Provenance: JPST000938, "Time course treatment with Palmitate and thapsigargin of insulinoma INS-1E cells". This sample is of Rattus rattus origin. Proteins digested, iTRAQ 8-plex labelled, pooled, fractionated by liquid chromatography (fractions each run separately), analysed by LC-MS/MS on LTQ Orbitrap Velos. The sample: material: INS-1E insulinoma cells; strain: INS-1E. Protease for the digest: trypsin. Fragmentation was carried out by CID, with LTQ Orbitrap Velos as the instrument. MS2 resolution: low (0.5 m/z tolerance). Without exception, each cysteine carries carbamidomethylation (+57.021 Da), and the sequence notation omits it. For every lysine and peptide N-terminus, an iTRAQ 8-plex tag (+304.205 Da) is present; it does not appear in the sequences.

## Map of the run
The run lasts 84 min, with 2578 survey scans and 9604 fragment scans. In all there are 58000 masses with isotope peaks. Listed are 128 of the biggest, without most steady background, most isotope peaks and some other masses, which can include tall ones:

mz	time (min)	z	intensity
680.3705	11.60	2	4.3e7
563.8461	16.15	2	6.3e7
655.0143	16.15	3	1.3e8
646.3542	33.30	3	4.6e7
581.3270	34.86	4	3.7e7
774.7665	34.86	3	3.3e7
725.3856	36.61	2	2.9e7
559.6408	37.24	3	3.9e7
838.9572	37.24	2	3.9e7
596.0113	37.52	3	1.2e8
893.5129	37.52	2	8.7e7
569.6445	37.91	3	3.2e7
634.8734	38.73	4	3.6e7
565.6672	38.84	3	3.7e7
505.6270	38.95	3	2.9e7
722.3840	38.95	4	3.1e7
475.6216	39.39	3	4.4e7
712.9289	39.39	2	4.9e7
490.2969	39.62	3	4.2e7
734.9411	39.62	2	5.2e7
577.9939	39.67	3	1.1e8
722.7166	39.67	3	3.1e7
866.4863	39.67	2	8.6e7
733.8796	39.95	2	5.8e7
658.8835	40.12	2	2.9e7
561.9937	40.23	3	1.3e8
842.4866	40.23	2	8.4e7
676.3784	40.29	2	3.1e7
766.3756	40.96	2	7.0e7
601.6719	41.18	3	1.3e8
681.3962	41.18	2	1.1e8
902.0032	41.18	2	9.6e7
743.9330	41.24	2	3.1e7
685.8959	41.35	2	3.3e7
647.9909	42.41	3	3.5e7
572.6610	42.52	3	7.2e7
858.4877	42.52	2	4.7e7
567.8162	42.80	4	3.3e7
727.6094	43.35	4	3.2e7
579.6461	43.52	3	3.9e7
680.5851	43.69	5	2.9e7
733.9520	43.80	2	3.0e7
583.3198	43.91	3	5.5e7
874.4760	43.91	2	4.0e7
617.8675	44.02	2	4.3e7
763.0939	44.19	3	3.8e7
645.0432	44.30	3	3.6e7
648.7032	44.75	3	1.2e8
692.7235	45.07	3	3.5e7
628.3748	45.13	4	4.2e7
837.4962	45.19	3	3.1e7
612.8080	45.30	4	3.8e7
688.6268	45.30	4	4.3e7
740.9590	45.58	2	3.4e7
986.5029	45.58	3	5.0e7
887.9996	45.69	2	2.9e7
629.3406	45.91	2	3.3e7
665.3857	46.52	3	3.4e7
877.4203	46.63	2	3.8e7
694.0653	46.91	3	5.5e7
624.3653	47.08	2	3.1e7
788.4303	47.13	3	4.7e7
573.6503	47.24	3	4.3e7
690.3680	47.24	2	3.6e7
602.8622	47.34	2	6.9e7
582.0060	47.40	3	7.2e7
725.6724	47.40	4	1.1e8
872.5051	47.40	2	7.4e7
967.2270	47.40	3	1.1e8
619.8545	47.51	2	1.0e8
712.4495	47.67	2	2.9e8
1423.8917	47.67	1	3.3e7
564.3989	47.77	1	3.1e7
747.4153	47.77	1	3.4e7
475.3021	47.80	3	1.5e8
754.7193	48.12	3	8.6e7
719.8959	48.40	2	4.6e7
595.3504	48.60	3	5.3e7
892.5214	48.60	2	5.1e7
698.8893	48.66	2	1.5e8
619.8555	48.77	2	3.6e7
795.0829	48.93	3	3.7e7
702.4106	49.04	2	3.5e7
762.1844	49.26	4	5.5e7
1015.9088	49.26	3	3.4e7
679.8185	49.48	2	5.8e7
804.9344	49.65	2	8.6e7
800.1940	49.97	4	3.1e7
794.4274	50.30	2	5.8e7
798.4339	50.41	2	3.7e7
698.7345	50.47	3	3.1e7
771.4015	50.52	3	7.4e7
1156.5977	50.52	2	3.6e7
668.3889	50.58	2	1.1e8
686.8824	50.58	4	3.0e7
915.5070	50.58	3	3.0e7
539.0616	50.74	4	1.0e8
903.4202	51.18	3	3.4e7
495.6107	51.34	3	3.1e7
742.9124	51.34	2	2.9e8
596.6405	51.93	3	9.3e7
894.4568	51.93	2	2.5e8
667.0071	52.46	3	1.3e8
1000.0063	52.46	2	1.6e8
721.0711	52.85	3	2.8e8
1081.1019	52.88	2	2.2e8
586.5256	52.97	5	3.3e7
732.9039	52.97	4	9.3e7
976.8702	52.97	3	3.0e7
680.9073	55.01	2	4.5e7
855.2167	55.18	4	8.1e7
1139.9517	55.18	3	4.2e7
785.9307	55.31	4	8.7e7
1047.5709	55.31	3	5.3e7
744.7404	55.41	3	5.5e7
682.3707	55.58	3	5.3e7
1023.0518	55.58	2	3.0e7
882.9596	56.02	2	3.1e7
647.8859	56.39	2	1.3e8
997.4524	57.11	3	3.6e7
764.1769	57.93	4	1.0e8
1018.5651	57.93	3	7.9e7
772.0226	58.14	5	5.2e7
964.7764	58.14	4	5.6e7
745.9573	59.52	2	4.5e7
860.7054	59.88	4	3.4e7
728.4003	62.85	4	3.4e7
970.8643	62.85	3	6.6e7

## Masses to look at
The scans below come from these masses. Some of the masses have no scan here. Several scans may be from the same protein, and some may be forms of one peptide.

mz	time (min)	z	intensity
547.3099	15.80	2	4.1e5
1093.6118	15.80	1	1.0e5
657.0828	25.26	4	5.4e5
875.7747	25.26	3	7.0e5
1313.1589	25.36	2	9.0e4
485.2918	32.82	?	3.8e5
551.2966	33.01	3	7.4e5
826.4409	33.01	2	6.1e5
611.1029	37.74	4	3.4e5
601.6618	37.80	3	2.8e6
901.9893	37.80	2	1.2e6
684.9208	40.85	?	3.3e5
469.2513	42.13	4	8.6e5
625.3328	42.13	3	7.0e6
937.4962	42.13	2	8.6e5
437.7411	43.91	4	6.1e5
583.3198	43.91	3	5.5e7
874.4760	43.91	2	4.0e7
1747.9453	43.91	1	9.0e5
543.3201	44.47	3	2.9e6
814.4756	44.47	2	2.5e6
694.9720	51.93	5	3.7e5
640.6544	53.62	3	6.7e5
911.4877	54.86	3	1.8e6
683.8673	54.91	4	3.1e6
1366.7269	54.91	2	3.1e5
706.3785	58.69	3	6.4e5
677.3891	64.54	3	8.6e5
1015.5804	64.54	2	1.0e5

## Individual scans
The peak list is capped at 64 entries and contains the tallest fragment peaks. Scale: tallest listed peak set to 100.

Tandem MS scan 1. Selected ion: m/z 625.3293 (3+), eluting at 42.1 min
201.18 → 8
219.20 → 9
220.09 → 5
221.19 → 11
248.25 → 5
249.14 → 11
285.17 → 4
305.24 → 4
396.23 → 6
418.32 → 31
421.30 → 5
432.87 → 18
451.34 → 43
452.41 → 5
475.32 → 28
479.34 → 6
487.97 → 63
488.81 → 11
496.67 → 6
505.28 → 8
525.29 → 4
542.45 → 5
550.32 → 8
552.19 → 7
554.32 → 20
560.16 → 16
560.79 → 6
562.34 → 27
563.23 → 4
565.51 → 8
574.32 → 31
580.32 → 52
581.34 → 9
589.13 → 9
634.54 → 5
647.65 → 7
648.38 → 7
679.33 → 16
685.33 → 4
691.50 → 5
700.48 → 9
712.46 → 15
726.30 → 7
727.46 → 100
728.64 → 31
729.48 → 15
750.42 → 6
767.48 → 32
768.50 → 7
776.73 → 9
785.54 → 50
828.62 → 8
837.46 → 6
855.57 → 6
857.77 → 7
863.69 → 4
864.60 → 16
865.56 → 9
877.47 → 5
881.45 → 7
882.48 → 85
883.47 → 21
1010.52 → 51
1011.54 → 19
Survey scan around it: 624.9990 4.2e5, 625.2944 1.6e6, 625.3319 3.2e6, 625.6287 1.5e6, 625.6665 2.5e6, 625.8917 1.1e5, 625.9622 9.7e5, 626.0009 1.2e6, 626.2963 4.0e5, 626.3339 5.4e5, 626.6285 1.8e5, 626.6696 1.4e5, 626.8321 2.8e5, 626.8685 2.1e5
Shortlist:
1. ISFDDQHFEK | high, 90%
Source protein: Kinesin-like protein KIF1A (Kif1a, F1M4A4, Rattus norvegicus)
Fragment assignments: y3 at 727.46 | b5 at 882.48 | y5-H2O^2+ at 487.97 | y2 at 580.32 | b6 at 1010.52 | y1 at 451.34 | b4 at 767.48 | y3 isotope at 728.64 | b7^2+ at 574.32 | b1 at 418.32 | y2-H2O at 562.34 | b5 isotope at 883.47 | y6^2+ at 554.32 | b6 isotope at 1011.54 | b5-H2O^2+ or y4^2+ at 432.87 | y4 at 864.60 | b9^2+ at 712.46 | y2 isotope at 581.34 | y4 isotope at 865.56 | b2 at 505.28 | b7-H2O^2+ at 565.51 | b4 isotope at 768.50 | y1 isotope at 452.41 | y2-H2O isotope at 563.23 | y8^2+ at 685.33

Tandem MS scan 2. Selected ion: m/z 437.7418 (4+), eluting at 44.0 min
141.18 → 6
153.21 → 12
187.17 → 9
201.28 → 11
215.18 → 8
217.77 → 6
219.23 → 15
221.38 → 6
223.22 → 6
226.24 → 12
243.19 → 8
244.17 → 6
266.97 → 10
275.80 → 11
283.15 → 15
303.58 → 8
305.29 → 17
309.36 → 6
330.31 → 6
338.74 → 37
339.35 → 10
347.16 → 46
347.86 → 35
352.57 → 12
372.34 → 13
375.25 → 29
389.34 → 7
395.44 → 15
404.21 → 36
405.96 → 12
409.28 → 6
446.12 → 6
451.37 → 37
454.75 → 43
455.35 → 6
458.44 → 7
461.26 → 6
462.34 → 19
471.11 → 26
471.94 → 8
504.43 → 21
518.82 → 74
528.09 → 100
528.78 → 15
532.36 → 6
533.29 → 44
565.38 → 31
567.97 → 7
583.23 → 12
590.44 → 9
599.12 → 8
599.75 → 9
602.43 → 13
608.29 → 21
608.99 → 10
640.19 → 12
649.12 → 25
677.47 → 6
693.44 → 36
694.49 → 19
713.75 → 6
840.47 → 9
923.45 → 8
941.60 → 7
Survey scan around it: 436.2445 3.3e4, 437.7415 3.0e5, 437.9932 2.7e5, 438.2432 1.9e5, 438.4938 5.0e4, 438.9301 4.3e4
Shortlist:
1. EVCFTIENK | very high, 99%
Source protein: Staphylococcal nuclease domain-containing protein 1 (Snd1, Q66X93, Rattus norvegicus)
Fragment assignments: b6^2+ at 528.09 | b6-H2O^2+ at 518.82 | b2 at 533.29 | y5^2+ at 454.75 | y1 at 451.37 | y4^2+ at 404.21 | b3 at 693.44 | y3^2+ at 347.86 | y2 at 565.38 | y7^2+ at 608.29 | y3 at 694.49 | b5-H2O^2+ at 462.34 | y4-H2O^2+ at 395.44 | y6^2+ at 528.78 | y1^2+ at 226.24 | b4 at 840.47 | b5 at 941.60 | y3-NH3 at 677.47

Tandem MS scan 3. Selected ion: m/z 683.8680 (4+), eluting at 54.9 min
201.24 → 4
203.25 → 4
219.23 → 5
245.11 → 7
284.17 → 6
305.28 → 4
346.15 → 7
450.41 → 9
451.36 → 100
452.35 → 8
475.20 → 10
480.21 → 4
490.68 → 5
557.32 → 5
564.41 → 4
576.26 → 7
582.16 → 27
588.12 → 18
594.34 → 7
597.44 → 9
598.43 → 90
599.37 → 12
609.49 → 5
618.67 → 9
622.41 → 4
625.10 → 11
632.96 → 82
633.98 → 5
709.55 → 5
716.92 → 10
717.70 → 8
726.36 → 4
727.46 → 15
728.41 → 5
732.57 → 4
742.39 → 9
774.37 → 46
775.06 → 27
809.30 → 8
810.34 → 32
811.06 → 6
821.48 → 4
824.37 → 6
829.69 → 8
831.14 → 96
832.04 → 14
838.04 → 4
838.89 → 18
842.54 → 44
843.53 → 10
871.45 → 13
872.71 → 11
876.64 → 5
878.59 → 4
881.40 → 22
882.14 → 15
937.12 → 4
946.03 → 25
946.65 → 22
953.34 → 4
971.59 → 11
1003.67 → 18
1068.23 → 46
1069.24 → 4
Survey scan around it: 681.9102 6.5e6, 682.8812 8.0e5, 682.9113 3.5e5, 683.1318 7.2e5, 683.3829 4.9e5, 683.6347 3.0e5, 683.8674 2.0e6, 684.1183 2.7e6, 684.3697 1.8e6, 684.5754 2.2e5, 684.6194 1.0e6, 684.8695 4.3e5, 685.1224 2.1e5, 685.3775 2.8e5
Shortlist:
1. CRLFVGNLPADITEDEFK | very high, 99%
Source protein: Splicing factor proline and glutamine rich (Sfpq, A0ABZ3NND6, Rattus norvegicus)
Fragment assignments: y1 at 451.36 | b12^2+ at 831.14 | y2 at 598.43 | b8^2+ at 632.96 | b16^2+ at 1068.23 | b11^2+ at 774.37 | y4 at 842.54 | b14^2+ at 946.03 | b13^2+ or b4 at 881.40 | b15^2+ at 1003.67 | y3 at 727.46 | y2 isotope at 599.37 | b13-H2O^2+ at 872.71 | y5 at 971.59 | y4 isotope at 843.53 | b10^2+ at 716.92 | y1 isotope at 452.35 | y3-H2O at 709.55 | y3 isotope at 728.41

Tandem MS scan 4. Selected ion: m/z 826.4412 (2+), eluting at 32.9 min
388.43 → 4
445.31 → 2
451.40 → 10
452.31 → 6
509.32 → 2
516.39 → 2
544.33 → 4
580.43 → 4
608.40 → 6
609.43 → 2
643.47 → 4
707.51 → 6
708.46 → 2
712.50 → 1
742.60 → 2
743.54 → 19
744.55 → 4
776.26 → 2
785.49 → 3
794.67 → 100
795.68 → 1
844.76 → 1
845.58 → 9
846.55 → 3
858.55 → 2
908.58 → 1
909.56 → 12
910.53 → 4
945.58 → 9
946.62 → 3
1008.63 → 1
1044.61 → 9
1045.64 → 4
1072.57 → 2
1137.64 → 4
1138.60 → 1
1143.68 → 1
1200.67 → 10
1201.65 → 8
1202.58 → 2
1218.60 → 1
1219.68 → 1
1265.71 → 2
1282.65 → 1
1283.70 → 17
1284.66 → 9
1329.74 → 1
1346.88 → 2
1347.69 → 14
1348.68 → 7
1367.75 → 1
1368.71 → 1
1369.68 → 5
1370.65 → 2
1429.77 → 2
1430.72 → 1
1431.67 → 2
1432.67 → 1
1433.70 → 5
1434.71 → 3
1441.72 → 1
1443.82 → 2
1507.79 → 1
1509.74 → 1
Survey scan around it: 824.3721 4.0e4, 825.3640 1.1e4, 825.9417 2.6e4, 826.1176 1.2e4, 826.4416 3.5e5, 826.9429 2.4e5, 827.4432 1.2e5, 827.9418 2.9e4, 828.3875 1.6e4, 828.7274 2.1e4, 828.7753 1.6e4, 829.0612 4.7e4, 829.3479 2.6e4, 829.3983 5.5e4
Shortlist:
1. M(ox)GVVSDYEK | very high, 99%
Source protein: Ubiquitin-like modifier-activating enzyme 5 (Uba5, Q5M7A4, Rattus norvegicus)
Fragment assignments: b5 at 794.67 | y3 at 743.54 | b6 at 909.56 | y8 at 1200.67 | y1 at 451.40 | y5 at 945.58 | y6 at 1044.61 | b8 at 1201.65 | b3 at 608.40 | b4 at 707.51 | b1 at 452.31 | y3 isotope at 744.55 | y6 isotope at 1045.64 | b6 isotope at 910.53 | y5 isotope at 946.62 | y4 at 858.55 | b2 at 509.32 | b8 isotope at 1202.58 | b4 isotope at 708.46 | b7 at 1072.57 | b3 isotope at 609.43 | b5 isotope at 795.68

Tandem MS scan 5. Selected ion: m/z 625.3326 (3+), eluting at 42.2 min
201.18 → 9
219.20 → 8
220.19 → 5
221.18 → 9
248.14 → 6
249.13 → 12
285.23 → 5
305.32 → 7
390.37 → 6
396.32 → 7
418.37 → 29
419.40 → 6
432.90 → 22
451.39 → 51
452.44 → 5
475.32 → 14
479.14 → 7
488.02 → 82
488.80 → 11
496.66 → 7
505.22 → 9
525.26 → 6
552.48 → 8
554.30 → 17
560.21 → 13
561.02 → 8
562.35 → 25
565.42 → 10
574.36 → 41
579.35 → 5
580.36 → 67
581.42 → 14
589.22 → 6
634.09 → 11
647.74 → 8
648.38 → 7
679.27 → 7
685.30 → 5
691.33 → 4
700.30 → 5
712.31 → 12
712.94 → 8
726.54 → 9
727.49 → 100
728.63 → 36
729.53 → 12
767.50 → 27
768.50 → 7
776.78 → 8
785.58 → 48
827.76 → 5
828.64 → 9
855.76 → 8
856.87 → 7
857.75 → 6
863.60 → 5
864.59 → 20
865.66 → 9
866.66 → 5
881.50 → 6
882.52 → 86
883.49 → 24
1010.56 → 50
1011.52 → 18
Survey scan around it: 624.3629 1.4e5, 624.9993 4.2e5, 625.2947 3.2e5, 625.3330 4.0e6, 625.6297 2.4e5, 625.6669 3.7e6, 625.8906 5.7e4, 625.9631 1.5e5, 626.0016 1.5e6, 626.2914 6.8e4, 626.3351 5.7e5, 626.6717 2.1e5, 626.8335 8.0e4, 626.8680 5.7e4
Same precursor as scan 1 and at about the same time. Recurring here: scan 1's b7^2+, b9^2+, y1, y2, y3, y4, y6^2+ and y8^2+.
Shortlist:
1. ISFDDQHFEK | very high, 99%
Source protein: Kinesin-like protein KIF1A (Kif1a, F1M4A4, Rattus norvegicus)
Fragment assignments: y3 at 727.49 | b5 at 882.52 | y5-H2O^2+ at 488.02 | y2 at 580.36 | y1 at 451.39 | b6 at 1010.56 | b7^2+ at 574.36 | y3 isotope at 728.63 | b1 at 418.37 | b4 at 767.50 | y2-H2O at 562.35 | b5 isotope at 883.49 | b5-H2O^2+ or y4^2+ at 432.90 | y4 at 864.59 | b6 isotope at 1011.52 | y6^2+ at 554.30 | y2 isotope at 581.42 | b9^2+ at 712.31 | b7-H2O^2+ at 565.42 | y4 isotope at 865.66 | b8^2+ at 647.74 | b4 isotope at 768.50 | b1 isotope at 419.40 | a1 at 390.37 | y8^2+ at 685.30 | y1 isotope at 452.44

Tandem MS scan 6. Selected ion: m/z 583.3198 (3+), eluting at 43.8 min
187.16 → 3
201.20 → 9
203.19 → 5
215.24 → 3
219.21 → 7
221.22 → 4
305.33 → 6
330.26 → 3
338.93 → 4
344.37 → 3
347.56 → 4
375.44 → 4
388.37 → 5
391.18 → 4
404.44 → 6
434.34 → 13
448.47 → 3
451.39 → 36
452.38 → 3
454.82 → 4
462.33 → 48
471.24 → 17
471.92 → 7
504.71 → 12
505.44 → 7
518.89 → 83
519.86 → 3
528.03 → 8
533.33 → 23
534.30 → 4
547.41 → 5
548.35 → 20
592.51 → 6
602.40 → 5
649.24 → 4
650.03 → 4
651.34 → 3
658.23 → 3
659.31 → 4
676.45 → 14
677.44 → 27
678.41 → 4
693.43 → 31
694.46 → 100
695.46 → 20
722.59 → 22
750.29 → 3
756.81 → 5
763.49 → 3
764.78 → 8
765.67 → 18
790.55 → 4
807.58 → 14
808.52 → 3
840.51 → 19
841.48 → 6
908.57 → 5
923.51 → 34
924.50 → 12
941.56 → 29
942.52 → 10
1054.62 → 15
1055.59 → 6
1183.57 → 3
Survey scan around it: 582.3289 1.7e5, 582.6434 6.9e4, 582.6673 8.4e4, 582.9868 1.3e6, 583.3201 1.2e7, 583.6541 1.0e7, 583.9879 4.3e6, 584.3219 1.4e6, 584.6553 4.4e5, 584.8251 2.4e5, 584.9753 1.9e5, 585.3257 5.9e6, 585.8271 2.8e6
Same neutral mass as scan 2, at another charge and at about the same time. The peaks in common include scan 2's b3, b4, b5, b6^2+, y1, y3, y4^2+ and y5^2+.
Shortlist:
1. EVCFTIENK | very high, 99%
Source protein: Staphylococcal nuclease domain-containing protein 1 (Snd1, Q66X93, Rattus norvegicus)
Fragment assignments: y3 at 694.46 | b6-H2O^2+ at 518.89 | b5-H2O^2+ at 462.33 | y1 at 451.39 | b5-H2O at 923.51 | b3 at 693.43 | b5 at 941.56 | y3-NH3 at 677.44 | b2 at 533.33 | y3 isotope at 695.46 | y2-NH3 at 548.35 | b4 at 840.51 | b5^2+ at 471.24 | b6 at 1054.62 | y4 at 807.58 | y3-H2O at 676.45 | b1 at 434.34 | b5-H2O isotope at 924.50 | b5 isotope at 942.52 | b6^2+ at 528.03 | a2 at 505.44 | b4 isotope at 841.48 | b7^2+ at 592.51 | y4^2+ at 404.44 | y5 at 908.57 | y2-H2O at 547.41 | y3-NH3 isotope at 678.41 | y5^2+ at 454.82 | y4-NH3 at 790.55 | b2 isotope at 534.30 | y4 isotope at 808.52 | b7 at 1183.57 | y1 isotope at 452.38

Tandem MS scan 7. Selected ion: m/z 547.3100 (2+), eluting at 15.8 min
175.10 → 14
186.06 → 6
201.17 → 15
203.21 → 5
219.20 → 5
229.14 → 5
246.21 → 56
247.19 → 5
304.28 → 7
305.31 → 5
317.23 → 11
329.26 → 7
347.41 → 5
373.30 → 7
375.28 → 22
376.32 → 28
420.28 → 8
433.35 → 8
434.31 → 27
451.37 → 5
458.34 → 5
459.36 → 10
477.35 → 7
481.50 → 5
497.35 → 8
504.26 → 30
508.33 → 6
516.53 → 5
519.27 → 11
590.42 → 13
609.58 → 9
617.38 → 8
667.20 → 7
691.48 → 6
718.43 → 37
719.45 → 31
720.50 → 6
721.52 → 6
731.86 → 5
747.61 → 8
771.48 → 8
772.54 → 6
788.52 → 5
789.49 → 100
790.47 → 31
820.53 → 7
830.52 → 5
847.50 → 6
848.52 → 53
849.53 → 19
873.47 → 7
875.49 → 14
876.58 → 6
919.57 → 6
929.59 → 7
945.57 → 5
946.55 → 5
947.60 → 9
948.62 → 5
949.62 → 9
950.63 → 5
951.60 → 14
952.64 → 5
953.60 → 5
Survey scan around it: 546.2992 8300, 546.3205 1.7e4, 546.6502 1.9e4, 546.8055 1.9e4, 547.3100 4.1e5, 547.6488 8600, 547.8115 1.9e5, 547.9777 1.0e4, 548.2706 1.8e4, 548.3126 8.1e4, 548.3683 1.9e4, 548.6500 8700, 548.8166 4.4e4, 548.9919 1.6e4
Shortlist:
1. ATLEEAR | very high, 99%
Source protein: Aminopeptidase (Npepps, F1M9V7, Rattus norvegicus)
Fragment assignments: y2 at 246.21 | b5 at 848.52 | y6 at 718.43 | y4 at 504.26 | b1 at 376.32 | y3 at 375.28 | b5 isotope at 849.53 | y1 at 175.10 | b3 at 590.42 | b2-H2O at 459.36 | y5 at 617.38 | a5 at 820.53 | b2 at 477.35 | a4 at 691.48 | b6 at 919.57 | b5-H2O at 830.52 | y2-NH3 at 229.14

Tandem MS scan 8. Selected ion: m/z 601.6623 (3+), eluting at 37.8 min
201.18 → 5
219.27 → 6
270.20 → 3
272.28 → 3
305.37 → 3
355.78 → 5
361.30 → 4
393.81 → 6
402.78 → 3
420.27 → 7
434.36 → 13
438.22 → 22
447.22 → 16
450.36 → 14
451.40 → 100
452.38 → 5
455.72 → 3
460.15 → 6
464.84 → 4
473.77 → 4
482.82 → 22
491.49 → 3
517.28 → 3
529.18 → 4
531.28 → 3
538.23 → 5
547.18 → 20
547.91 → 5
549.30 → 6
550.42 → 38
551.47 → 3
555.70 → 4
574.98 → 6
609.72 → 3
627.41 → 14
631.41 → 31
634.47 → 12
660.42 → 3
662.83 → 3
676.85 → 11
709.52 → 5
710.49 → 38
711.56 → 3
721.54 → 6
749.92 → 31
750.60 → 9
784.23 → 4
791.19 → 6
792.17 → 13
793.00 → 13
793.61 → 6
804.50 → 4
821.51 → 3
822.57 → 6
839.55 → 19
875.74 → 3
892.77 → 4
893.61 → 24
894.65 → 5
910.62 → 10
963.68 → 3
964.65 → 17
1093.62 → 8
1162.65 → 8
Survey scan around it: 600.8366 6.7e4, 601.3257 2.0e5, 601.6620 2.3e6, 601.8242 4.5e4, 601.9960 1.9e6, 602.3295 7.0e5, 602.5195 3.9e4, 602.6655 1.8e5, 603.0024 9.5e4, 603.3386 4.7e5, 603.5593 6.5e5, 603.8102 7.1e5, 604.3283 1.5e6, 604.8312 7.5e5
Shortlist:
1. ESLSTAAECVK | very high, 99%
Source protein: Exocyst complex component 8 (Exoc8, O54924, Rattus norvegicus)
Fragment assignments: y1 at 451.40 | y2 at 550.42 | y3 at 710.49 | b6 at 893.61 | b8^2+ at 547.18 | y4 at 839.55 | b7 at 964.65 | b9^2+ at 627.41 | b1 at 434.36 | b3 at 634.47 | y5 at 910.62 | b8 at 1093.62 | b4 at 721.54 | y3^2+ at 355.78 | y1 isotope at 452.38 | b6 isotope at 894.65 | b5-H2O at 804.50 | y6^2+ at 491.49 | y3 isotope at 711.56 | b5-H2O^2+ at 402.78 | y4-H2O at 821.51 | y2 isotope at 551.47

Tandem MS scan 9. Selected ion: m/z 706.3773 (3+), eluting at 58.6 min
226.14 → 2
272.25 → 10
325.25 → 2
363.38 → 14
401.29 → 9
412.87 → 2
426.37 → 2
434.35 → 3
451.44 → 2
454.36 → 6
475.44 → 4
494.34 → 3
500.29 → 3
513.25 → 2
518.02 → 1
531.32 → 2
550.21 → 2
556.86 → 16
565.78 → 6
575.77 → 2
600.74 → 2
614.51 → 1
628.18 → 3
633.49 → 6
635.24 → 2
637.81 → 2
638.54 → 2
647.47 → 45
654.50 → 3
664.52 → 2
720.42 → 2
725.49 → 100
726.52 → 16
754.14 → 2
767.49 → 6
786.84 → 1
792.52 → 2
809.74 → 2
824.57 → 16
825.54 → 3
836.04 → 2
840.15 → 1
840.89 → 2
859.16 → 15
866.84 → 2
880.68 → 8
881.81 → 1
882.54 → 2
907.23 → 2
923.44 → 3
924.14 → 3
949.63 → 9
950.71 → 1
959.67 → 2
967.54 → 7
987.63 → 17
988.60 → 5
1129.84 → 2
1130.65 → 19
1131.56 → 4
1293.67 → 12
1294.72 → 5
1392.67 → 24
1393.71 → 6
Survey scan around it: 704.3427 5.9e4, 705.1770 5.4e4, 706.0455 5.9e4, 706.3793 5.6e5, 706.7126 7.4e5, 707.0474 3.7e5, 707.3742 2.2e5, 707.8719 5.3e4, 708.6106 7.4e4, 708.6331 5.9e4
Shortlist:
1. EYGLLSYYVPQVEPR | very high, 99%
Source protein: Small ribosomal subunit protein mS40 (Mrps18b, F6Q5K7, Rattus norvegicus)
Fragment assignments: y6 at 725.49 | b8^2+ at 647.47 | b9 at 1392.67 | b7 at 1130.65 | y8 at 987.63 | y7 at 824.57 | b7-H2O^2+ at 556.86 | y6 isotope at 726.52 | b12^2+ at 859.16 | y6^2+ at 363.38 | b8 at 1293.67 | y2 at 272.25 | y3 at 401.29 | b6-H2O at 949.63 | b5 at 880.68 | b6 at 967.54 | b7^2+ at 565.78 | b9 isotope at 1393.71 | b4 at 767.49 | y8 isotope at 988.60 | b8 isotope at 1294.72 | b7 isotope at 1131.56 | y7 isotope at 825.54 | b1 at 434.35 | b3 at 654.50 | y8^2+ at 494.34 | y4 at 500.29 | y7^2+ at 412.87 | b6-H2O isotope at 950.71 | b5 isotope at 881.81

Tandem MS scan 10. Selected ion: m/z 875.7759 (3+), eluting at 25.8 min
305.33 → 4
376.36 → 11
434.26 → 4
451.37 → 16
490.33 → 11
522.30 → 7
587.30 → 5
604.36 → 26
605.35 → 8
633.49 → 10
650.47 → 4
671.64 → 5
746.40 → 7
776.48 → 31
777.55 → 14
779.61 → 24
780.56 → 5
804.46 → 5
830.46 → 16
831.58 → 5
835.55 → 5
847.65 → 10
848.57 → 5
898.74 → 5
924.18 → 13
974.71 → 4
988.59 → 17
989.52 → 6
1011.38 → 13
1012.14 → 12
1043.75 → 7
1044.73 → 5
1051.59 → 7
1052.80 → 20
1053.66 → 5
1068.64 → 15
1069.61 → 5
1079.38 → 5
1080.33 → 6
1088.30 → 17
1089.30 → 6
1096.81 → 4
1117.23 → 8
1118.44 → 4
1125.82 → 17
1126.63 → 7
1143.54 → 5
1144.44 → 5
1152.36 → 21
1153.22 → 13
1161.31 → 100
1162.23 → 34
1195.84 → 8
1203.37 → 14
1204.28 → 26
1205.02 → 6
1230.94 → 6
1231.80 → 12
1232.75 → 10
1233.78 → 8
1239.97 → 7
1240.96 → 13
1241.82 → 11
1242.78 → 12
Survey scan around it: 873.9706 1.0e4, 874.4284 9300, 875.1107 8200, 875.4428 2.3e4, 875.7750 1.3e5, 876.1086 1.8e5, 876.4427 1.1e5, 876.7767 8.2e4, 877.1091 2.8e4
Shortlist:
1. ANNPEQNRLSECEEQAK | very high, 99%
Source protein: Staphylococcal nuclease domain-containing protein 1 (Snd1, Q66X93, Rattus norvegicus)
Fragment assignments: b3 at 604.36 | b11^2+ or y4 at 779.61 | b15^2+ at 1052.80 | b16^2+ at 1088.30 | y16^2+ at 1125.82 | b14^2+ at 988.59 | y1 at 451.37 | b5 at 830.46 | y6 or y15^2+ at 1068.64 | y14^2+ at 1011.38 | b13^2+ at 924.18 | b2 at 490.33 | b1 at 376.36 | y3-NH3 at 633.49 | b3 isotope at 605.35 | y2 at 522.30 | y6-NH3 at 1051.59 | b5 isotope at 831.58 | b9^2+ at 671.64 | b3-NH3 at 587.30 | y3 at 650.47

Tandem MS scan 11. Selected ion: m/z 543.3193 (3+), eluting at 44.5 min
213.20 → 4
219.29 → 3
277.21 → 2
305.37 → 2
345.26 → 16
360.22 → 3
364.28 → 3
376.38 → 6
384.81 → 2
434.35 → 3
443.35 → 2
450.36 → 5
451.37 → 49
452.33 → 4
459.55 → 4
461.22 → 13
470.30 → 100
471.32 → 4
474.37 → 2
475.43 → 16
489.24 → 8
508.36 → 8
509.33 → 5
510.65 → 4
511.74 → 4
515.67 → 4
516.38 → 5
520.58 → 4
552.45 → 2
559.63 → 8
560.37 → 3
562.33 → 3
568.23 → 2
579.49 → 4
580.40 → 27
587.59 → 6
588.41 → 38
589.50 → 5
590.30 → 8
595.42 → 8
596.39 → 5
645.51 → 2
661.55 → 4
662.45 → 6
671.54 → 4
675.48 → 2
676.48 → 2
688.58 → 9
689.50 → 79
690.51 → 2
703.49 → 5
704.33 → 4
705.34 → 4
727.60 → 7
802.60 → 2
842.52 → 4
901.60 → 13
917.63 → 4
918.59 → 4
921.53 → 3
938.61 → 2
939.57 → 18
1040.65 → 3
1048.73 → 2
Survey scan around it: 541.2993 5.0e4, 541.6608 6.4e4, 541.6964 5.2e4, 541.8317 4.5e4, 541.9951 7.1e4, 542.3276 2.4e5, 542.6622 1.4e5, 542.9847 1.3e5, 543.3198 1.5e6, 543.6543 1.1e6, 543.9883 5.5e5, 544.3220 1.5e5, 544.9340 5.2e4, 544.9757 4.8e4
Shortlist:
1. AVITPDFEK | very high, 99%
Source protein: Deoxynucleotidyltransferase, terminal, interacting protein 2 (Dnttip2, D3ZHM7, Rattus norvegicus)
Fragment assignments: y5^2+ at 470.30 | b4 at 689.50 | y1 at 451.37 | b3 at 588.41 | y2 at 580.40 | y5 at 939.57 | b2 at 475.43 | b4^2+ at 345.26 | b6 at 901.60 | y5-H2O^2+ at 461.22 | y3 at 727.60 | b1 at 376.38 | y4 at 842.52 | b4-H2O at 671.54 | y1 isotope at 452.33 | y3^2+ at 364.28 | y5-H2O at 921.53 | y1-NH3 at 434.35 | a3 at 560.37 | y6 at 1040.65 | b4 isotope at 690.51 | b5-H2O^2+ at 384.81 | b7 at 1048.73

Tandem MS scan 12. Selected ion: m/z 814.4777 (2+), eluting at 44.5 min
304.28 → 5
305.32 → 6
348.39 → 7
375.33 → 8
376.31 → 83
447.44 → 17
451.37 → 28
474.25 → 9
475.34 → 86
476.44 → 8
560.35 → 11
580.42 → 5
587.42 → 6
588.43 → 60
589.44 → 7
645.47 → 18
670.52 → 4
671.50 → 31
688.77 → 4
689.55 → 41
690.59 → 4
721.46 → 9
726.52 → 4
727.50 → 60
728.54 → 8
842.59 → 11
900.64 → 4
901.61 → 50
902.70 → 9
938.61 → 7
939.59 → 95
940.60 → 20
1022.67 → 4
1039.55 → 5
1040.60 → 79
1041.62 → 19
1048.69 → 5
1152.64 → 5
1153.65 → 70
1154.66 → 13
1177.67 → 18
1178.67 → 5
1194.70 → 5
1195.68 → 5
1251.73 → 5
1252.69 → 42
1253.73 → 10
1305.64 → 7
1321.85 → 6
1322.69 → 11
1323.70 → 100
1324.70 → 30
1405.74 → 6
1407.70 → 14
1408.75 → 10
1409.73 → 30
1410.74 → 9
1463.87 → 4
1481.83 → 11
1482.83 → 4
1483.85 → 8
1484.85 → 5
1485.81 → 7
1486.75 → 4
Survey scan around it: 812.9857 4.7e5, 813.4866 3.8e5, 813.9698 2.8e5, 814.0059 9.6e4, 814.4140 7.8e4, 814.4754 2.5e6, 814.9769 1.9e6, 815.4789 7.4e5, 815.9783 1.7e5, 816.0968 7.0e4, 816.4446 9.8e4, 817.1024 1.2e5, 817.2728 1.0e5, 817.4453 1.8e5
The same neutral mass as scan 11, at another charge and at about the same time. Shared peaks include scan 11's b6, b7, y1, y2, y3, y4, y5 and y6.
Shortlist:
1. AVITPDFEK | very high, 99%
Source protein: Deoxynucleotidyltransferase, terminal, interacting protein 2 (Dnttip2, D3ZHM7, Rattus norvegicus)
Fragment assignments: y5 at 939.59 | b2 at 475.34 | b1 at 376.31 | y6 at 1040.60 | y7 at 1153.65 | b3 at 588.43 | y3 at 727.50 | b6 at 901.61 | y8 at 1252.69 | b4 at 689.55 | b4-H2O at 671.50 | y1 at 451.37 | y5 isotope at 940.60 | y6 isotope at 1041.62 | b8 at 1177.67 | a2 at 447.44 | y7 isotope at 1154.66 | y4 at 842.59 | a3 at 560.35 | y8 isotope at 1253.73 | b6 isotope at 902.70 | y3 isotope at 728.54 | b2 isotope at 476.44 | b3 isotope at 589.44 | a1 at 348.39 | b8 isotope at 1178.67 | b7 at 1048.69 | y2 at 580.42 | b4 isotope at 690.59 | y6-H2O at 1022.67

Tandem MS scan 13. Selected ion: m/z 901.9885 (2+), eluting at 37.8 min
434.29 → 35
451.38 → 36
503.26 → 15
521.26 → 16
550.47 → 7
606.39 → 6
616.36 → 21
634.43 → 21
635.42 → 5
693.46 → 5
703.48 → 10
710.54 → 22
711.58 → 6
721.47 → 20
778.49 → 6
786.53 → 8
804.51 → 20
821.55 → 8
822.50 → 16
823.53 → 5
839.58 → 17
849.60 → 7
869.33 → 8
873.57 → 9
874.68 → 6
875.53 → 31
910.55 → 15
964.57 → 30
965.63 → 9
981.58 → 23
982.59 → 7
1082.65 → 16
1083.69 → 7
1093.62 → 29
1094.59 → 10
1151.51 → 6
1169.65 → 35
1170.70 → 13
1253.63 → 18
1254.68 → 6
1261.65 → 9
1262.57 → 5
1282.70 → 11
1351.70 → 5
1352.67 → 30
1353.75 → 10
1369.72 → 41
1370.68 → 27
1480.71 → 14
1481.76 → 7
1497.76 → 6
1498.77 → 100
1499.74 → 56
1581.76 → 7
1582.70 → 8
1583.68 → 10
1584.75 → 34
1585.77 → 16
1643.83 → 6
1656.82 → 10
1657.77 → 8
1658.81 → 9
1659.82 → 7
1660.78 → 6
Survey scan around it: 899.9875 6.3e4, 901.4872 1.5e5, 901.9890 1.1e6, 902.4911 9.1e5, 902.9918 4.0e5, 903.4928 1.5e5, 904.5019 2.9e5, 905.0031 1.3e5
The same neutral mass as scan 8, in a different charge state and at about the same time. Recurring here: that scan's b4, b7, b8, y1, y2, y3, y4 and y5.
Shortlist:
1. ESLSTAAECVK | very high, 99%
Source protein: Exocyst complex component 8 (Exoc8, O54924, Rattus norvegicus)
Fragment assignments: y10 at 1369.72 | y1 at 451.38 | y8 at 1169.65 | b1 at 434.29 | b6-H2O at 875.53 | b7 at 964.57 | b10 at 1352.67 | b8 at 1093.62 | y10 isotope at 1370.68 | y6 at 981.58 | y3 at 710.54 | b3-H2O at 616.36 | b3 at 634.43 | b5-H2O at 804.51 | b4 at 721.47 | b9 at 1253.63 | y4 at 839.58 | b2 at 521.26 | b5 at 822.50 | y7 at 1082.65 | y5 at 910.55 | b2-H2O at 503.26 | y8 isotope at 1170.70 | y9 at 1282.70 | b4-H2O at 703.48 | b10 isotope at 1353.75 | b8 isotope at 1094.59 | b7 isotope at 965.63 | y4-H2O at 821.55 | y7 isotope at 1083.69 | y2 at 550.47 | y6 isotope at 982.59 | y8-H2O at 1151.51 | b9 isotope at 1254.68 | a3 at 606.39 | y3 isotope at 711.58 | y10-H2O at 1351.70 | b5 isotope at 823.53 | b3 isotope at 635.42

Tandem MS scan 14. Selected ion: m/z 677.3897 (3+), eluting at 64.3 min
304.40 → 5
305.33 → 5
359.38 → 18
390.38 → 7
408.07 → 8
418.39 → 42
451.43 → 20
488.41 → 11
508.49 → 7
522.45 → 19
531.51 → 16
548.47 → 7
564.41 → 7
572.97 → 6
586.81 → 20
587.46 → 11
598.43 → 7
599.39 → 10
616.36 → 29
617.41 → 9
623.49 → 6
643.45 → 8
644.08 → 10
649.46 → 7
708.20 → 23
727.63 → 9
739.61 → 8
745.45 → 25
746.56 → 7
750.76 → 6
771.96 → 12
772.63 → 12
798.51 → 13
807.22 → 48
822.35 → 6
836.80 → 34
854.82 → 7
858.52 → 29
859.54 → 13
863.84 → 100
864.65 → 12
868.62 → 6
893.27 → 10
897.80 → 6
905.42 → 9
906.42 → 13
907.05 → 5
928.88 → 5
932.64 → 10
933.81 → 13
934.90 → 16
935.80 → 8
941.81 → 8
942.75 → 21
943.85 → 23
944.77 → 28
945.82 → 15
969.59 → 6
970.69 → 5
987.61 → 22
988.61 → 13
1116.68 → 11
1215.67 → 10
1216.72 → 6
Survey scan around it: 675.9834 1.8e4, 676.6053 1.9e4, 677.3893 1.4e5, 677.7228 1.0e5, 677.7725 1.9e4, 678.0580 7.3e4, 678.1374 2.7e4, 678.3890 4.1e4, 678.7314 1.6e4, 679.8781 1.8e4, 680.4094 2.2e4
Shortlist:
1. LLQRVEELEQELAR | very high, 99%
Source protein: Ubiquitin-like modifier-activating enzyme 5 (Uba5, Q5M7A4, Rattus norvegicus)
Fragment assignments: y13^2+ at 807.22 | b1 at 418.39 | b11^2+ at 836.80 | y7 at 858.52 | y5 at 616.36 | y6 at 745.45 | b9^2+ at 708.20 | y8 at 987.61 | b7^2+ at 586.81 | b6^2+ at 522.45 | y3 at 359.38 | b2 at 531.51 | y7 isotope at 859.54 | y8 isotope at 988.61 | b10^2+ at 771.96 | y4 at 488.41 | y9 at 1116.68 | y5-NH3 or y10-H2O^2+ at 599.39 | b12^2+ at 893.27 | y10 at 1215.67 | y5 isotope at 617.41 | b8^2+ at 643.45 | y6 isotope at 746.56 | y5-H2O at 598.43 | a1 at 390.38 | y10 isotope at 1216.72 | y12^2+ at 750.76 | y8-H2O at 969.59 | b13^2+ at 928.88

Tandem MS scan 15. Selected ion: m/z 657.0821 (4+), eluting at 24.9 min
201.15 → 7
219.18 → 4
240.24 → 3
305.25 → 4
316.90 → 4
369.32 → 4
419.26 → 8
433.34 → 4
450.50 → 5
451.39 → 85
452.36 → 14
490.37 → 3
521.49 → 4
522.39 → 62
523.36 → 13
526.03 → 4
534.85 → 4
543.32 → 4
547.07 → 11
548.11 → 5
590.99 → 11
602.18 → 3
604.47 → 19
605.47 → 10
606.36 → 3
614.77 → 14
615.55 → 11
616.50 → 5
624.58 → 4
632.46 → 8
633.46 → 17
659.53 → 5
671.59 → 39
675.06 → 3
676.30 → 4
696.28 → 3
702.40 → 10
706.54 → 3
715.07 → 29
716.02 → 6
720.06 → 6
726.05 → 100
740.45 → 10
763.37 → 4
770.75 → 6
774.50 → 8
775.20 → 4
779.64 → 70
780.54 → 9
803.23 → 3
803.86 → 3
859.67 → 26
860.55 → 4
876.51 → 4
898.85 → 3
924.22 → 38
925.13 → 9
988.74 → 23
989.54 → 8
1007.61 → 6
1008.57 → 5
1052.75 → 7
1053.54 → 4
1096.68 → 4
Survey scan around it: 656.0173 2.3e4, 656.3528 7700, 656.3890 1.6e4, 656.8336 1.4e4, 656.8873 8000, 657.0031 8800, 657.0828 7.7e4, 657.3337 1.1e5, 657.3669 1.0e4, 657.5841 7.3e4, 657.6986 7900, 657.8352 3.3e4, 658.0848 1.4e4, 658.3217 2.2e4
The same neutral mass as scan 10, at another charge. The peaks in common include that scan's b2, b3, b9^2+, b13^2+, b14^2+, b15^2+, y1 and y2.
Shortlist:
1. ANNPEQNRLSECEEQAK | very high, 99%
Source protein: Staphylococcal nuclease domain-containing protein 1 (Snd1, Q66X93, Rattus norvegicus)
Fragment assignments: y1 at 451.39 | y4 or b11^2+ at 779.64 | y2 at 522.39 | b9^2+ at 671.59 | b13^2+ at 924.22 | b10^2+ at 715.07 | b12^2+ at 859.67 | b14^2+ at 988.74 | b3 at 604.47 | y3-NH3 at 633.46 | y1 isotope at 452.36 | b8^2+ at 614.77 | y2 isotope at 523.36 | b3 isotope at 605.47 | y3-H2O at 632.46 | b15^2+ at 1052.75 | b2 at 490.37

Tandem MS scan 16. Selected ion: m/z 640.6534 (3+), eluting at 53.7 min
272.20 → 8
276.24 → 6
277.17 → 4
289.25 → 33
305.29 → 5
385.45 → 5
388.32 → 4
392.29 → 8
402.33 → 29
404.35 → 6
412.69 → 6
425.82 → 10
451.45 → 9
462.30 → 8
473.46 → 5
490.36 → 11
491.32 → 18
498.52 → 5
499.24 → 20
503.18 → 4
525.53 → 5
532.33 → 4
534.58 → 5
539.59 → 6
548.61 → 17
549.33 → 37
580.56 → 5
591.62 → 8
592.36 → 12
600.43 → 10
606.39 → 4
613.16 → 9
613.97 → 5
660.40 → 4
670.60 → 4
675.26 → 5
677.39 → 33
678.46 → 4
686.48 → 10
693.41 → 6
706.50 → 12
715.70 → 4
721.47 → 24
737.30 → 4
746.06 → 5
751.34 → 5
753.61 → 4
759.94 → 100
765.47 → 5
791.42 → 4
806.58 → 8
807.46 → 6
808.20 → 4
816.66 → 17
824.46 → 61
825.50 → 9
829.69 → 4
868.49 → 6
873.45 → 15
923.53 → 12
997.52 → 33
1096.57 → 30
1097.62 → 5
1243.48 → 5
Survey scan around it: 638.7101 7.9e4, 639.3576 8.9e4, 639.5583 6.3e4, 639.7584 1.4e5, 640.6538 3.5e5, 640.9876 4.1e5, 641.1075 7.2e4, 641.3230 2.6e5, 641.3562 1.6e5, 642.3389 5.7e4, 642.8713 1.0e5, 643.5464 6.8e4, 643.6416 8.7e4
Shortlist:
1. SVTEM(ox)EVM(ox)QFLNR | very high, 99%
Source protein: Telomerase protein component 1 (Tep1, O08653, Rattus norvegicus)
Fragment assignments: b10^2+ at 759.94 | y6 at 824.46 | y4 at 549.33 | y5 at 677.39 | b6 at 997.52 | y2 at 289.25 | b7 at 1096.57 | y3 at 402.33 | b4 at 721.47 | b6^2+ at 499.24 | b2 at 491.32 | b11^2+ at 816.66 | b12^2+ at 873.45 | y7 at 923.53 | y11-H2O^2+ at 706.50 | b3 at 592.36 | b6-H2O^2+ at 490.36 | b9^2+ at 686.48 | y9^2+ at 600.43 | y6 isotope at 825.50 | y7^2+ at 462.30 | b1 at 392.29 | y2-NH3 at 272.20 | y6^2+ at 412.69 | b5 at 868.49 | a4 at 693.41 | b8 at 1243.48 | b7 isotope at 1097.62 | y4-NH3 at 532.33 | y5-NH3 at 660.40 | y5 isotope at 678.46

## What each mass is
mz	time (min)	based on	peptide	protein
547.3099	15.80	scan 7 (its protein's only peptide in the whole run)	ATLEEAR	Npepps (rests on one peptide)
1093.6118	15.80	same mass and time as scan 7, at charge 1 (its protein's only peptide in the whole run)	ATLEEAR	Npepps (rests on one peptide)
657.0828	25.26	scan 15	ANNPEQNRLSECEEQAK	Snd1
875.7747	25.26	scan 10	ANNPEQNRLSECEEQAK	Snd1
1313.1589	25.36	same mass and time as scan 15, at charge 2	ANNPEQNRLSECEEQAK	Snd1
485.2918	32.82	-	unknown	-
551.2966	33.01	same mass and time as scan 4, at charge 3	M(ox)GVVSDYEK	Uba5
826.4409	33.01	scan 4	M(ox)GVVSDYEK	Uba5
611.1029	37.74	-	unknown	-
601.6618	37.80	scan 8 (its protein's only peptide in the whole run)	ESLSTAAECVK	Exoc8 (rests on one peptide)
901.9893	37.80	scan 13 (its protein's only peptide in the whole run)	ESLSTAAECVK	Exoc8 (rests on one peptide)
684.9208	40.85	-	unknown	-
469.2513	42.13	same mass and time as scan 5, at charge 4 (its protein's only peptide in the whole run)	ISFDDQHFEK	Kif1a (rests on one peptide)
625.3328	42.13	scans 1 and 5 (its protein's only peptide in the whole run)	ISFDDQHFEK	Kif1a (rests on one peptide)
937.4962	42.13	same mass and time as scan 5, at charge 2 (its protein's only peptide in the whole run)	ISFDDQHFEK	Kif1a (rests on one peptide)
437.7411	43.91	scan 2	EVCFTIENK	Snd1
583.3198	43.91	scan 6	EVCFTIENK	Snd1
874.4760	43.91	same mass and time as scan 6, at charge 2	EVCFTIENK	Snd1
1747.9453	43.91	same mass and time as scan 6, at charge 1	EVCFTIENK	Snd1
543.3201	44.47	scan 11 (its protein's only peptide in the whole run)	AVITPDFEK	Dnttip2 (rests on one peptide)
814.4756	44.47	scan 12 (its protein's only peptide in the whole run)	AVITPDFEK	Dnttip2 (rests on one peptide)
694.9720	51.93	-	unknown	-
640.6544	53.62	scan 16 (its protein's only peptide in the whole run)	SVTEM(ox)EVM(ox)QFLNR	Tep1 (rests on one peptide)
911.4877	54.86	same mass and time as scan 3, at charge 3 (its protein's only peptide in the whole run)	CRLFVGNLPADITEDEFK	Sfpq (rests on one peptide)
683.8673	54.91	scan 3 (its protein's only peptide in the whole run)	CRLFVGNLPADITEDEFK	Sfpq (rests on one peptide)
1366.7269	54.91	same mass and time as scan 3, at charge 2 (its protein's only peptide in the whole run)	CRLFVGNLPADITEDEFK	Sfpq (rests on one peptide)
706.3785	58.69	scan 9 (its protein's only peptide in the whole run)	EYGLLSYYVPQVEPR	Mrps18b (rests on one peptide)
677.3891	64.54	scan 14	LLQRVEELEQELAR	Uba5
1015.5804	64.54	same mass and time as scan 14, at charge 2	LLQRVEELEQELAR	Uba5

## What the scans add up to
- Scans 2, 6, 10 and 15: 2 peptides of Staphylococcal nuclease domain-containing protein 1 (Snd1, Q66X93, Rattus norvegicus). These scans cover residues 93-101 and 140-156 of its 909 residues.
- Scans 4 and 14: 2 peptides of Ubiquitin-like modifier-activating enzyme 5 (Uba5, Q5M7A4, Rattus norvegicus). These scans cover residues 8-21 and 60-68 of its 403 residues.